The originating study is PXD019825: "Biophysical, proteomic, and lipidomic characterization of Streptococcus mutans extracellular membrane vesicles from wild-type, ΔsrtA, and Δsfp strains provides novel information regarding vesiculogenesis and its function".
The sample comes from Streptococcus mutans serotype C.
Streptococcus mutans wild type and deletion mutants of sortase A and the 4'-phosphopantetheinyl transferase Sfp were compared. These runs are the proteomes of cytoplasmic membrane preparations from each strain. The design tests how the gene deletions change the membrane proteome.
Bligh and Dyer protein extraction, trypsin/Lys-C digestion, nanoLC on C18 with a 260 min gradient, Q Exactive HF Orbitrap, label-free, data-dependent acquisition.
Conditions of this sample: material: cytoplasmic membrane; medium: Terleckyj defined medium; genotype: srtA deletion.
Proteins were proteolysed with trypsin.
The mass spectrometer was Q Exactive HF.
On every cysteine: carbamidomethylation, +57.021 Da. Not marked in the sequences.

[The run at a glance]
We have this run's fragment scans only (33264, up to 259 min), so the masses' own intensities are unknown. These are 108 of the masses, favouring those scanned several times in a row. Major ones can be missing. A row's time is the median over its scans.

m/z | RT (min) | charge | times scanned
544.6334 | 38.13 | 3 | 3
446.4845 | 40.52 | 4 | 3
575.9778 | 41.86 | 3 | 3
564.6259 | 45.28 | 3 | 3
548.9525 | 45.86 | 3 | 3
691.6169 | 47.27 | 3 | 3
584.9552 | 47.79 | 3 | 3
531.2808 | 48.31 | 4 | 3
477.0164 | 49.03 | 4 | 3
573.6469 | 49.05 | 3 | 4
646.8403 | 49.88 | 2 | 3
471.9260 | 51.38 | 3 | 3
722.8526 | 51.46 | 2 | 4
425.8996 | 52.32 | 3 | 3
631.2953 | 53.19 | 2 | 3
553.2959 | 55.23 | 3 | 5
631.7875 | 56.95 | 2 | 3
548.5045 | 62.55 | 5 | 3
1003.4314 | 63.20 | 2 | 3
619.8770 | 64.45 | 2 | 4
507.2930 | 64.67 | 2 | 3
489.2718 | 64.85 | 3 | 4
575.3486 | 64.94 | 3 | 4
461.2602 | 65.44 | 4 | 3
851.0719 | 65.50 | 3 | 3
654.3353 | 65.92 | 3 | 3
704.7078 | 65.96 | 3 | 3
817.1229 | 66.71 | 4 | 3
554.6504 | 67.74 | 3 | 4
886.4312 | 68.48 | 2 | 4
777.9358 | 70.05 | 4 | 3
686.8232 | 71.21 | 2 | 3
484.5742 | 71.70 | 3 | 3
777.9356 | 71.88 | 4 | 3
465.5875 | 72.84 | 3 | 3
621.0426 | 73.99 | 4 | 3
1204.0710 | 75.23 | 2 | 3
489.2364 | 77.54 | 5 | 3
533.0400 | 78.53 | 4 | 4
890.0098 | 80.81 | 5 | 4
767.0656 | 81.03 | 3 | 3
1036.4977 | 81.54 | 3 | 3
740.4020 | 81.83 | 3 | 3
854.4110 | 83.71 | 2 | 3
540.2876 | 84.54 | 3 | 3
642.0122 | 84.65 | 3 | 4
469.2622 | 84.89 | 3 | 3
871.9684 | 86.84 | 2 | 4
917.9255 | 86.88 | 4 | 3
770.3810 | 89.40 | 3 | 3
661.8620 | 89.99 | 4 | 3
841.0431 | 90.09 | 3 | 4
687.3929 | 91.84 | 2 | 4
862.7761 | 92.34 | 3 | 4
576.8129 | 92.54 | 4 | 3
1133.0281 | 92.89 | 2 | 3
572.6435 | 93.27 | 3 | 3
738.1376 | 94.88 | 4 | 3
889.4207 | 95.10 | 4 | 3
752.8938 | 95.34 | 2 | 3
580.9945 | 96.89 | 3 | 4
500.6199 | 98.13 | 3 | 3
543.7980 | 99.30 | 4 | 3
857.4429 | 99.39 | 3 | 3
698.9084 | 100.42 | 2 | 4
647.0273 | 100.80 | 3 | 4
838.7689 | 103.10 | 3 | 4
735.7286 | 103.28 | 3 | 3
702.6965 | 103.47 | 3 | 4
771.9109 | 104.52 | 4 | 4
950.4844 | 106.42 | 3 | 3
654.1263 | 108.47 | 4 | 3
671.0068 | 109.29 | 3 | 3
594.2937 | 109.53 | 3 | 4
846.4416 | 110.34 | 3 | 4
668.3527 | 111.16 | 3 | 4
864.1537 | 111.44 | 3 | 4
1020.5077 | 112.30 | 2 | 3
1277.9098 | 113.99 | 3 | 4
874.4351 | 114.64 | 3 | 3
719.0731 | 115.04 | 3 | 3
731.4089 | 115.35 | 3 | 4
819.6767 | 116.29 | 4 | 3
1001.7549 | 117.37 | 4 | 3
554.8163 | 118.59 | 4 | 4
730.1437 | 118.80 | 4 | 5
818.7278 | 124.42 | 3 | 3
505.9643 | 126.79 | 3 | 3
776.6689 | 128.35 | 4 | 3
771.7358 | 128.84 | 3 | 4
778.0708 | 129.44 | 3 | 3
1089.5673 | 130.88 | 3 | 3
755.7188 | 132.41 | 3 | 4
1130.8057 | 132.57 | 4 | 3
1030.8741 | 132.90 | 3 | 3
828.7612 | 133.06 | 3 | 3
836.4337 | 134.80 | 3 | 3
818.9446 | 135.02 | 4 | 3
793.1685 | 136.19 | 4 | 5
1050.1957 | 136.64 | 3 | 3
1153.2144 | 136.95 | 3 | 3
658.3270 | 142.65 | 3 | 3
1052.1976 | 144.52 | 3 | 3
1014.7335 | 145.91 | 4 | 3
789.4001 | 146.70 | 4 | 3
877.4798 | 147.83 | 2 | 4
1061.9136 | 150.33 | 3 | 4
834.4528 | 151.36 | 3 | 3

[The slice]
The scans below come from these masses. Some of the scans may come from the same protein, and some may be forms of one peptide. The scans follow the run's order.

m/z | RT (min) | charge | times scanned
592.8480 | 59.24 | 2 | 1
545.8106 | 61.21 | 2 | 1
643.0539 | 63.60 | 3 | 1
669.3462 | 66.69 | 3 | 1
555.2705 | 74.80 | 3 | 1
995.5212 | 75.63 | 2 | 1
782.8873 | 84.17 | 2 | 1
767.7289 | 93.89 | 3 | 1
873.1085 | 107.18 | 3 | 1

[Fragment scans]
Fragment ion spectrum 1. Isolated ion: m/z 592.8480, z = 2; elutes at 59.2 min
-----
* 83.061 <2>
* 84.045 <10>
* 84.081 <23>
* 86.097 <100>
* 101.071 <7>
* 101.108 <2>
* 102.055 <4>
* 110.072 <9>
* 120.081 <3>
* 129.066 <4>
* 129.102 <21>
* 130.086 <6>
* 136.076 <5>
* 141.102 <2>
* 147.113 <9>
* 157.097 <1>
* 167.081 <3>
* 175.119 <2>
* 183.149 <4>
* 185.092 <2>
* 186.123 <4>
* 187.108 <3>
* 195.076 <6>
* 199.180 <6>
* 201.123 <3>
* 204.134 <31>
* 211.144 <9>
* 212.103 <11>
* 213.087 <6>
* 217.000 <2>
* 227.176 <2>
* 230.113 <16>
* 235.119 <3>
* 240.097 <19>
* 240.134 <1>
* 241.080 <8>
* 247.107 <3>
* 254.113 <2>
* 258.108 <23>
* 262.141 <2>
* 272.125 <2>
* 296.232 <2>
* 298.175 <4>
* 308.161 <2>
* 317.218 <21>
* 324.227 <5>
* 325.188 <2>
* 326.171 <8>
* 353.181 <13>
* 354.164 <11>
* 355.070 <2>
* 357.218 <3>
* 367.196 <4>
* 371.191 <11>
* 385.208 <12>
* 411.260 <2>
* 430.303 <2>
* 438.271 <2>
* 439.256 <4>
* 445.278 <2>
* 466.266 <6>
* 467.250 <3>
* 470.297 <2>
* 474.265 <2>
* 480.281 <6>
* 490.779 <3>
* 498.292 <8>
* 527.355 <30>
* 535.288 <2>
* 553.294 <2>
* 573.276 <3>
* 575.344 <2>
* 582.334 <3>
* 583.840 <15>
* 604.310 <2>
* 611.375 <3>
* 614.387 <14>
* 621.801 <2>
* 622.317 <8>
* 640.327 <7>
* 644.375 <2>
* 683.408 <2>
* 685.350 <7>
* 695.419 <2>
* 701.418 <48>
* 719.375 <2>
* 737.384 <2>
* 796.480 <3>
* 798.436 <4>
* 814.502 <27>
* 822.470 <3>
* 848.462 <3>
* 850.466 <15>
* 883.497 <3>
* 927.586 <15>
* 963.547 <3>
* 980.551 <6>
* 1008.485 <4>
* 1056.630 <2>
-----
ID: QEIISSPLIGK (confidence 99%)
Source protein: PTS system sucrose-specific EIIBCA component (IGS65_003325, A0AAX1K4S7)
Assigned peaks: {"y1 +K": 147.113, "y2 +G": 204.134, "y3 +I": 317.218, "y4 +L": 430.303, "y5 +P": 527.355, "y6 +S": 614.387, "y7 +S": 701.418, "y8 +I": 814.502, "y9 +I": 927.586, "y10 +E": 1056.630, "b2 +QE": 258.108, "b3 +I": 371.191, "y1-H2O": 129.102, "y1-NH3": 130.086, "y2-H2O": 186.123, "y2-NH3": 187.108, "y7-H2O": 683.408, "b2-H2O": 240.097, "b2-NH3": 241.080, "b3-H2O": 353.181, "b3-NH3": 354.164, "b4-H2O": 466.266, "b4-NH3": 467.250, "b5-H2O": 553.294, "b6-H2O": 640.327, "b7-H2O": 737.384, "b8-H2O": 850.466, "b9-H2O": 963.547, "a1": 101.071, "a2": 230.113, "precursor-H2O²⁺": 583.840, "internal-SP-CO": 157.097, "internal-SP-H2O": 167.081, "internal-PL-CO": 183.149, "internal-SP": 185.092, "internal-II-CO": 199.180, "internal-IS": 201.123, "internal-PL": 211.144, "internal-II": 227.176, "internal-SSP-H2O": 254.113, "internal-SSP": 272.125, "internal-SPL": 298.175, "internal-PLI": 324.227, "internal-ISSP": 385.208, "internal-SPLI": 411.260, "imm E-H2O": 84.045, "imm K-NH3": 84.081, "imm L/I": 86.097, "imm K": 101.108, "imm E": 102.055}
Probably mixed in: QYGSVPHCGFGLGLER, charge 3, m/z 592.95; its peaks: y1 175.119, y4 474.265, y6 644.375, y8 848.462, y9 1008.485

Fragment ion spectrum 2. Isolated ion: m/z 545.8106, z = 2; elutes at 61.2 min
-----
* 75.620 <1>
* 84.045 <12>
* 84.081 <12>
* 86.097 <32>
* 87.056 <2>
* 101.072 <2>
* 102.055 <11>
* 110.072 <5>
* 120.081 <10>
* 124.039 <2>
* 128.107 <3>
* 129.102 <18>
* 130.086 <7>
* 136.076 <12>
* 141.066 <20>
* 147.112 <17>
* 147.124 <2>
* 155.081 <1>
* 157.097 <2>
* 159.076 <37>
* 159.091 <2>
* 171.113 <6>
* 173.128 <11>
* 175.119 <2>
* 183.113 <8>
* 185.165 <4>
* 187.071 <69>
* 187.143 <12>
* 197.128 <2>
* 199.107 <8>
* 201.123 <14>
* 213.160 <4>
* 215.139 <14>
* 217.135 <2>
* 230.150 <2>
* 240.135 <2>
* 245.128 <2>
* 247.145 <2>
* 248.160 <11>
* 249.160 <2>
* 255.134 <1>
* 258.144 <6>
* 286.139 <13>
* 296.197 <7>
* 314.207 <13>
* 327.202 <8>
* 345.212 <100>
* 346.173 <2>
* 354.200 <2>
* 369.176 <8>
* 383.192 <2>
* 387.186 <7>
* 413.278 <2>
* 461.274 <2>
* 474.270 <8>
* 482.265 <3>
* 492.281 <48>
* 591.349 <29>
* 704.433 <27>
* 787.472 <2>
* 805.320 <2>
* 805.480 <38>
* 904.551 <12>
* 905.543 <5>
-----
ID: GEVTLVFPTK (confidence 99%)
Source protein: PTS system sucrose-specific EIIBCA component (IGS65_003325, A0AAX1K4S7)
Assigned peaks: {"y1 +K": 147.112, "y2 +T": 248.160, "y3 +P": 345.212, "y4 +F": 492.281, "y5 +V": 591.349, "y6 +L": 704.433, "y7 +T": 805.480, "y8 +V": 904.551, "b2 +GE": 187.071, "b3 +V": 286.139, "b4 +T": 387.186, "y1-H2O": 129.102, "y1-NH3": 130.086, "y2-H2O": 230.150, "y3-H2O": 327.202, "y4-H2O": 474.270, "y7-H2O": 787.472, "b4-H2O": 369.176, "b5-H2O": 482.265, "a2": 159.076, "a3": 258.144, "internal-PT-CO": 171.113, "internal-VT-CO": 173.128, "internal-VT-H2O": 183.113, "internal-LV-CO": 185.165, "internal-TL-CO": 187.143, "internal-TL-H2O": 197.128, "internal-PT": 199.107, "internal-VT": 201.123, "internal-LV": 213.160, "internal-TL": 215.139, "internal-FP-CO": 217.135, "internal-FP": 245.128, "internal-VF": 247.145, "internal-VTL-H2O": 296.197, "internal-VTL": 314.207, "internal-FPT": 346.173, "internal-VTLV": 413.278, "internal-TLVF": 461.274, "imm E-H2O": 84.045, "imm K-NH3": 84.081, "imm L/I": 86.097, "imm E": 102.055, "imm F": 120.081}

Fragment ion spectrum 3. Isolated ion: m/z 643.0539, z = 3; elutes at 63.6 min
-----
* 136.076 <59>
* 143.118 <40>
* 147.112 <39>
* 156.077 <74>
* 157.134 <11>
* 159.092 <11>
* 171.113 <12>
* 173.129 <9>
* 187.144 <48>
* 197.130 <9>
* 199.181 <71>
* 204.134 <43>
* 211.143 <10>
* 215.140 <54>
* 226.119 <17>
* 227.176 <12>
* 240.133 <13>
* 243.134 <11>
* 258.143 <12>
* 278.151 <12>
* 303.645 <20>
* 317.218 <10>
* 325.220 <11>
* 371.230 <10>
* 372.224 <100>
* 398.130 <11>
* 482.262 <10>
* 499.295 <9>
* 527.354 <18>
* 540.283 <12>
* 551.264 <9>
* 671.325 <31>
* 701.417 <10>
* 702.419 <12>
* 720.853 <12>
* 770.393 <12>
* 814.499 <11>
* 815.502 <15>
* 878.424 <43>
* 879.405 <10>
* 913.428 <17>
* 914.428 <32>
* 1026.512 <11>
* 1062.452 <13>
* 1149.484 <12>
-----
ID: ELKEIKQEIISSPLIGK picked at isotope +2 (confidence 99%)
Source protein: PTS system sucrose-specific EIIBCA component (IGS65_003325, A0AAX1K4S7)
Assigned peaks: {"y1 +K": 147.112, "y2 +G": 204.134, "y3 +I": 317.218, "y5 +PL": 527.354, "y7 +SS": 701.417, "y8 +I": 814.499, "b2 +EL": 243.134, "b3 +K": 371.230, "b4-H2O": 482.262, "a2": 215.140, "y7 isotope": 702.419, "y8 isotope": 815.502}

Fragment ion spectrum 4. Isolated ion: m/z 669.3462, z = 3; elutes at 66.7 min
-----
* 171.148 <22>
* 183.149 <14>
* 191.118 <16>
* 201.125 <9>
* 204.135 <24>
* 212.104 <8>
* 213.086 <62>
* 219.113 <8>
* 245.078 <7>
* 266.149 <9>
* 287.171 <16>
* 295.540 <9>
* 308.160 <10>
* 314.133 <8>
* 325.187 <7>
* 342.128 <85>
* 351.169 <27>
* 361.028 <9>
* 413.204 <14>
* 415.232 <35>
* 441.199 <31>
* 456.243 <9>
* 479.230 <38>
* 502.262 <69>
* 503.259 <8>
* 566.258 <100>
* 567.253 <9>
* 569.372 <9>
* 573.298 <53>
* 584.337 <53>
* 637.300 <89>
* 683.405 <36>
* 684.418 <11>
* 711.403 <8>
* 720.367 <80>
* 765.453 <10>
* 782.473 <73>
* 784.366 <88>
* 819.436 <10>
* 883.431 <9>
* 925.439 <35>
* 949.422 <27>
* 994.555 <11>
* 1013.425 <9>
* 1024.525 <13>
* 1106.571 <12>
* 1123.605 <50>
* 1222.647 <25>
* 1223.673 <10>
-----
ID: VVKLENVPDEVFASGAM[+15.9949]GK (confidence 99%)
Source protein: PTS system sucrose-specific EIIBCA component (IGS65_003325, A0AAX1K4S7)
Assigned peaks: {"y2 +GK": 204.135, "y3 +M[+15.9949]": 351.169, "y5 +GA": 479.230, "y6 +S": 566.258, "y7 +A": 637.300, "y8 +F": 784.366, "y9 +V": 883.431, "b5": 569.372, "b6 +N": 683.405, "b7 +V": 782.473, "b9 +PD": 994.555, "b10 +E": 1123.605, "b11 +V": 1222.647, "y3-CH4SO": 287.171, "y5-CH4SO": 415.232, "y6-CH4SO": 502.262, "y7-CH4SO": 573.298, "y8-CH4SO": 720.367, "b7-NH3": 765.453, "b10-NH3": 1106.571, "b16-H2O²⁺": 819.436, "a2": 171.148, "internal-FA-CO": 191.118, "internal-PD": 213.086, "internal-FA": 219.113, "internal-DE": 245.078, "internal-PDE": 342.128, "internal-VPDE": 441.199, "internal-LENV": 456.243}

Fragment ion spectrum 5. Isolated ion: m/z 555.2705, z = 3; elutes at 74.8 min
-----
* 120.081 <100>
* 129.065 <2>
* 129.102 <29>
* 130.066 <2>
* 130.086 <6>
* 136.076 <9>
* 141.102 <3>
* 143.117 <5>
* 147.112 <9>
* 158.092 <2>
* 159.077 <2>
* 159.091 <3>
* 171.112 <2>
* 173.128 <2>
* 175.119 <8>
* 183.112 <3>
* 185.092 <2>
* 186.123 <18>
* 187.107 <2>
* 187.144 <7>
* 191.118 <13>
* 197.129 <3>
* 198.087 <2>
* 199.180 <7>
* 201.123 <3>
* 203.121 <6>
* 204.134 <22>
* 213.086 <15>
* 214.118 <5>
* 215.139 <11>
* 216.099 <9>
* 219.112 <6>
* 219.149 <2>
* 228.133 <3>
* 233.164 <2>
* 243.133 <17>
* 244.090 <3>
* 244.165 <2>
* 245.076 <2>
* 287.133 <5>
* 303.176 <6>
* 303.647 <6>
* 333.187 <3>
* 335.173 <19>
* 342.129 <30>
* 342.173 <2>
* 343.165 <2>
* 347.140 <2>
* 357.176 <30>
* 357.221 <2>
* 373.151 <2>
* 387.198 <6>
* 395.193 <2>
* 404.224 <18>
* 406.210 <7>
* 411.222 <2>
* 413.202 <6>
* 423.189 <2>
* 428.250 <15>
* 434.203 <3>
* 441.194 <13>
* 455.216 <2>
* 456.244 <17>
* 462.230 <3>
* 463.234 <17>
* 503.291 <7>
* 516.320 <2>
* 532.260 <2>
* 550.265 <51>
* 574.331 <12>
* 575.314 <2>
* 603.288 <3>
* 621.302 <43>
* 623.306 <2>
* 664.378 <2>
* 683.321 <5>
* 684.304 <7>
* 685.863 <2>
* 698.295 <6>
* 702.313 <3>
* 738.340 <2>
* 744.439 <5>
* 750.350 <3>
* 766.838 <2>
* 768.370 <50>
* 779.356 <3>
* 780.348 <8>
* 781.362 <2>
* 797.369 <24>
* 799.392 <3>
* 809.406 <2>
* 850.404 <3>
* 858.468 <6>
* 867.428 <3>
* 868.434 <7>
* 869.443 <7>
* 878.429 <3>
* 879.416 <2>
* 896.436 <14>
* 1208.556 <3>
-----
ID: LENVPDEVFASGAMGK (confidence 99%)
Source protein: PTS system sucrose-specific EIIBCA component (IGS65_003325, A0AAX1K4S7)
Assigned peaks: {"y1 +K": 147.112, "y2 +G": 204.134, "y3 +M": 335.173, "y4 +A": 406.210, "y5 +G": 463.234, "y6 +S": 550.265, "y7 +A": 621.302, "y8 +F": 768.370, "y9 +V": 867.428, "y12 +PDE": 1208.556, "b2 +LE": 243.133, "b3 +N": 357.176, "b4 +V": 456.244, "b7 +PDE": 797.369, "b8 +V": 896.436, "y1-H2O": 129.102, "y1-NH3": 130.086, "y2-H2O": 186.123, "y2-NH3": 187.107, "y6-H2O": 532.260, "y7-H2O": 603.288, "y8-H2O": 750.350, "y9-NH3": 850.404, "b7-H2O": 779.356, "b7-NH3": 780.348, "b8-H2O": 878.429, "b8-NH3": 879.416, "a2": 215.139, "a4": 428.250, "a8": 868.434, "internal-GA": 129.065, "internal-AS": 159.077, "internal-PD-CO": 185.092, "internal-FA-CO": 191.118, "internal-VP": 197.129, "internal-ASG-H2O": 198.087, "internal-PD": 213.086, "internal-NV": 214.118, "internal-ASG": 216.099, "internal-FA": 219.112, "internal-EN": 244.090, "internal-DE": 245.076, "internal-ASGA": 287.133, "internal-PDE": 342.129, "internal-SGAM": 347.140, "internal-VPDE": 441.194, "imm F": 120.081, "a8 isotope": 869.443}
Probably mixed in: NSKGEWFLFDHNGIAVTGAR, charge 4, m/z 555.53; its peaks: y1 175.119, y3 303.176, b4 387.198, y4 404.224, y5 503.291, y6 574.331, y8 744.439

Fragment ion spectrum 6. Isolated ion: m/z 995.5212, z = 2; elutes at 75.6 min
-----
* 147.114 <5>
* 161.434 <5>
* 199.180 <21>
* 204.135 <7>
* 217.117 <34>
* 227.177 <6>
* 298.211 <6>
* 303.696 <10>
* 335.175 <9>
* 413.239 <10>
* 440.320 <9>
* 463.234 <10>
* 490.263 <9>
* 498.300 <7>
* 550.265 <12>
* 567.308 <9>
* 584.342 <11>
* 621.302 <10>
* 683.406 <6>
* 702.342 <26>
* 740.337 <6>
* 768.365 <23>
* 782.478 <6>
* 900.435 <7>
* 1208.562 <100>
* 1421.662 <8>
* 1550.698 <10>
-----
Relative to scan 4, this peptide measures about 15.99 Da lighter. The peaks in common include that scan's b6, b7 and y2. Moved by the same mass: that scan's y3 to 335.175, y5 to 463.234, y6 to 550.265, y7 to 621.302, y8 to 768.365.
ID: VVKLENVPDEVFASGAMGK (confidence 99%)
Source protein: PTS system sucrose-specific EIIBCA component (IGS65_003325, A0AAX1K4S7)
Assigned peaks: {"y1 +K": 147.114, "y2 +G": 204.135, "y3 +M": 335.175, "y5 +GA": 463.234, "y6 +S": 550.265, "y7 +A": 621.302, "y8 +F": 768.365, "y12": 1208.562, "y14 +NV": 1421.662, "y15 +E": 1550.698, "b4": 440.320, "b6 +EN": 683.406, "b7 +V": 782.478, "y14-H2O²⁺": 702.342}

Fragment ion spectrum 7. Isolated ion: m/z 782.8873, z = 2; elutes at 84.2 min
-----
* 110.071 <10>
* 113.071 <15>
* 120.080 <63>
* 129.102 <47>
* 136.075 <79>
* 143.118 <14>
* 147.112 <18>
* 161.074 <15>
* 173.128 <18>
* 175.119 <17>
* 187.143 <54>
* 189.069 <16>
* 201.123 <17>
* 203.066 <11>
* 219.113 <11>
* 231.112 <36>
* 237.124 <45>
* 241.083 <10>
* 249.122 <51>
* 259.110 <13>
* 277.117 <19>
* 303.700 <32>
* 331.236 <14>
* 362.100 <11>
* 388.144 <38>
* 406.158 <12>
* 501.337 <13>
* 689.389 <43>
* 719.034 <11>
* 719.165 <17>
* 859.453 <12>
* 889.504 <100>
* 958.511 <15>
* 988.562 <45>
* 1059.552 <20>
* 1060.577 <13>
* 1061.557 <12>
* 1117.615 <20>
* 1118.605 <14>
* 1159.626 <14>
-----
ID: GMEEEVSINLSSLR picked at isotope +1 (confidence 90%)
Source protein: Uncharacterized protein (IGS65_001465, A0AAX1K3P3)
Assigned peaks: {"y1 +R": 175.119, "y6": 689.389, "y8 +SI": 889.504, "y9 +V": 988.562, "y10 +E": 1117.615, "b2 +GM": 189.069, "a2": 161.074}

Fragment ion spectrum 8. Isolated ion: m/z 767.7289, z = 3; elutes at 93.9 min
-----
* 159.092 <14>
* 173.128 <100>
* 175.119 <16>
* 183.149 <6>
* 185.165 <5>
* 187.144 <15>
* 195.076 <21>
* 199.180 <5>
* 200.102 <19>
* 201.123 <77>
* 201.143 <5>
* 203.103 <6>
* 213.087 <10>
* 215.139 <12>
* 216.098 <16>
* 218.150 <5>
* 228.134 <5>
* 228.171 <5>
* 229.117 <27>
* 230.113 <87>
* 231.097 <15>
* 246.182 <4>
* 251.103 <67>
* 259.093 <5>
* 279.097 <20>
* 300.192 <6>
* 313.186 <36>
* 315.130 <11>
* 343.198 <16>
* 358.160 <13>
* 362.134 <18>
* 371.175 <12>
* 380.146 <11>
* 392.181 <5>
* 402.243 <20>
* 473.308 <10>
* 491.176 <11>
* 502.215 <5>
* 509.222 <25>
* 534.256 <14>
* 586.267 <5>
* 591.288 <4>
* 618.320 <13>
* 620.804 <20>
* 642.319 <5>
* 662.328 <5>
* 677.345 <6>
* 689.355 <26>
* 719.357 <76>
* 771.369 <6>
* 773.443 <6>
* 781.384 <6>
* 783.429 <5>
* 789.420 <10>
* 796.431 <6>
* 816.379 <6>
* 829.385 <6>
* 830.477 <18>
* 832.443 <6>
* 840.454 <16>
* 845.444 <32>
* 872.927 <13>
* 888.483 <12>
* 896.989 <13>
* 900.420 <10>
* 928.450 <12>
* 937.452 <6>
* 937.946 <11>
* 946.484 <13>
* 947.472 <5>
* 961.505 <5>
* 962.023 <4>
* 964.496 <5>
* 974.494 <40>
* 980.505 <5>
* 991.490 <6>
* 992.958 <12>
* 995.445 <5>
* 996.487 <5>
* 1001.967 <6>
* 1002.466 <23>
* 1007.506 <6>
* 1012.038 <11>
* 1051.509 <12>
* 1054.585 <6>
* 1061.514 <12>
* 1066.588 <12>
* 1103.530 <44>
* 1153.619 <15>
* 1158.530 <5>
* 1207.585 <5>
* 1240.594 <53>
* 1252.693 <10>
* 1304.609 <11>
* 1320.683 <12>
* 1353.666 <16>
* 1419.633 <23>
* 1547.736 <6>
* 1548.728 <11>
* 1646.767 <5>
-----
ID: DYTELAQDIVSHVGGKDNIVK (confidence 99%)
Source protein: PTS system sucrose-specific EIIBCA component (IGS65_003325, A0AAX1K4S7)
Assigned peaks: {"y2 +VK": 246.182, "y4 +NI": 473.308, "y7 +GKD": 773.443, "y8 +G": 830.477, "y10 +HV": 1066.588, "y11 +S": 1153.619, "y12 +V": 1252.693, "y16²⁺": 840.454, "y17²⁺ +L": 896.989, "y18²⁺ +E": 961.505, "y19²⁺ +T": 1012.038, "b2 +DY": 279.097, "b3 +T": 380.146, "y2-H2O": 228.171, "y15-NH3²⁺": 796.431, "y17-NH3²⁺": 888.483, "b3-H2O": 362.134, "b4-H2O": 491.176, "a2": 251.103}
Probably mixed in: SLVEELDYLHQEGVATDNLR, charge 3, m/z 767.72; its peaks: y1 175.119, b2 201.123, b3 300.192, y3 402.243, y5 618.320, y6 689.355, y8 845.444

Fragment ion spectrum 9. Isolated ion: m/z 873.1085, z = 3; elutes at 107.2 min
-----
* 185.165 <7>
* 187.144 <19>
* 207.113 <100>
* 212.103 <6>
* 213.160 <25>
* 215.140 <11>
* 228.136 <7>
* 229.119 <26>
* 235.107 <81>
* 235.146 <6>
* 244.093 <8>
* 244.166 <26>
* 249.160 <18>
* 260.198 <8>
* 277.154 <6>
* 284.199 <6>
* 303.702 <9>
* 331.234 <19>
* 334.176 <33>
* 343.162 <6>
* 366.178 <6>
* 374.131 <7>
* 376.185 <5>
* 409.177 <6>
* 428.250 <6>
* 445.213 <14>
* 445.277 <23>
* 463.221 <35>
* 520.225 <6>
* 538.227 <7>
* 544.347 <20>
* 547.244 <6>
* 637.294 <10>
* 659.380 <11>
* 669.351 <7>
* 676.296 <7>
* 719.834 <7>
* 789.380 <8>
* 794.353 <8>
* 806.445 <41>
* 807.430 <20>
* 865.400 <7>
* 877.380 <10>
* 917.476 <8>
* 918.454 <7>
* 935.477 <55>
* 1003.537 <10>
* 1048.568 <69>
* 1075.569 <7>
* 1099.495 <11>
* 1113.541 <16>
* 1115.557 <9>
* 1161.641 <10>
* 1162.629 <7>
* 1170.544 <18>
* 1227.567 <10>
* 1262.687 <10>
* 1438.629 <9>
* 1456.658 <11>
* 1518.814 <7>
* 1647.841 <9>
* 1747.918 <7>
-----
ID: SFVEVGDHVEAGQTLLEFDVNAIK (confidence 99%)
Source protein: PTS system sucrose-specific EIIBCA component (IGS65_003325, A0AAX1K4S7)
Assigned peaks: {"y2 +IK": 260.198, "y3 +A": 331.234, "y4 +N": 445.277, "y5 +V": 544.347, "y6 +D": 659.380, "y7 +F": 806.445, "y8 +E": 935.477, "y9 +L": 1048.568, "y10 +L": 1161.641, "y11 +T": 1262.687, "y14 +AGQ": 1518.814, "y15 +E": 1647.841, "b2 +SF": 235.107, "b3 +V": 334.176, "b4 +E": 463.221, "b10": 1099.495, "b11 +A": 1170.544, "b12 +G": 1227.567, "b14 +QT": 1456.658, "y4-NH3": 428.250, "y8-H2O": 917.476, "y8-NH3": 918.454, "b4-H2O": 445.213, "b14-H2O²⁺": 719.834, "a2": 207.113, "internal-TL-CO": 187.144, "internal-TL": 215.140, "internal-VE": 229.119, "internal-HVE": 366.178, "internal-FVE": 376.185}

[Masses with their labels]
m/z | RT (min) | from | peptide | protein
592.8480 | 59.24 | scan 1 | QEIISSPLIGK | PTS system sucrose-specific EIIBCA component (A0AAX1K4S7)
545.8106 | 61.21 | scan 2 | GEVTLVFPTK | PTS system sucrose-specific EIIBCA component (A0AAX1K4S7)
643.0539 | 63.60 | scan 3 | ELKEIKQEIISSPLIGK picked at isotope +2 | PTS system sucrose-specific EIIBCA component (A0AAX1K4S7)
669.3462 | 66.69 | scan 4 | VVKLENVPDEVFASGAM[+15.9949]GK | PTS system sucrose-specific EIIBCA component (A0AAX1K4S7)
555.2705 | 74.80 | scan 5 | LENVPDEVFASGAMGK | PTS system sucrose-specific EIIBCA component (A0AAX1K4S7)
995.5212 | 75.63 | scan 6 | VVKLENVPDEVFASGAMGK | PTS system sucrose-specific EIIBCA component (A0AAX1K4S7)
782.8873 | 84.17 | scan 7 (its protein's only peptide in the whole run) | GMEEEVSINLSSLR picked at isotope +1 | Uncharacterized protein (A0AAX1K3P3) (rests on one peptide)
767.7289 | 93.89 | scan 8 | DYTELAQDIVSHVGGKDNIVK | PTS system sucrose-specific EIIBCA component (A0AAX1K4S7)
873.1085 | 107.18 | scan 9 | SFVEVGDHVEAGQTLLEFDVNAIK | PTS system sucrose-specific EIIBCA component (A0AAX1K4S7)

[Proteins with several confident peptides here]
- Scans 1, 2, 3, 4, 5, 6, 8 and 9: 7 peptides of PTS system sucrose-specific EIIBCA component (IGS65_003325, A0AAX1K4S7). These scans cover residues 4-24, 489-524, 541-550 and 581-604 of its 644 residues.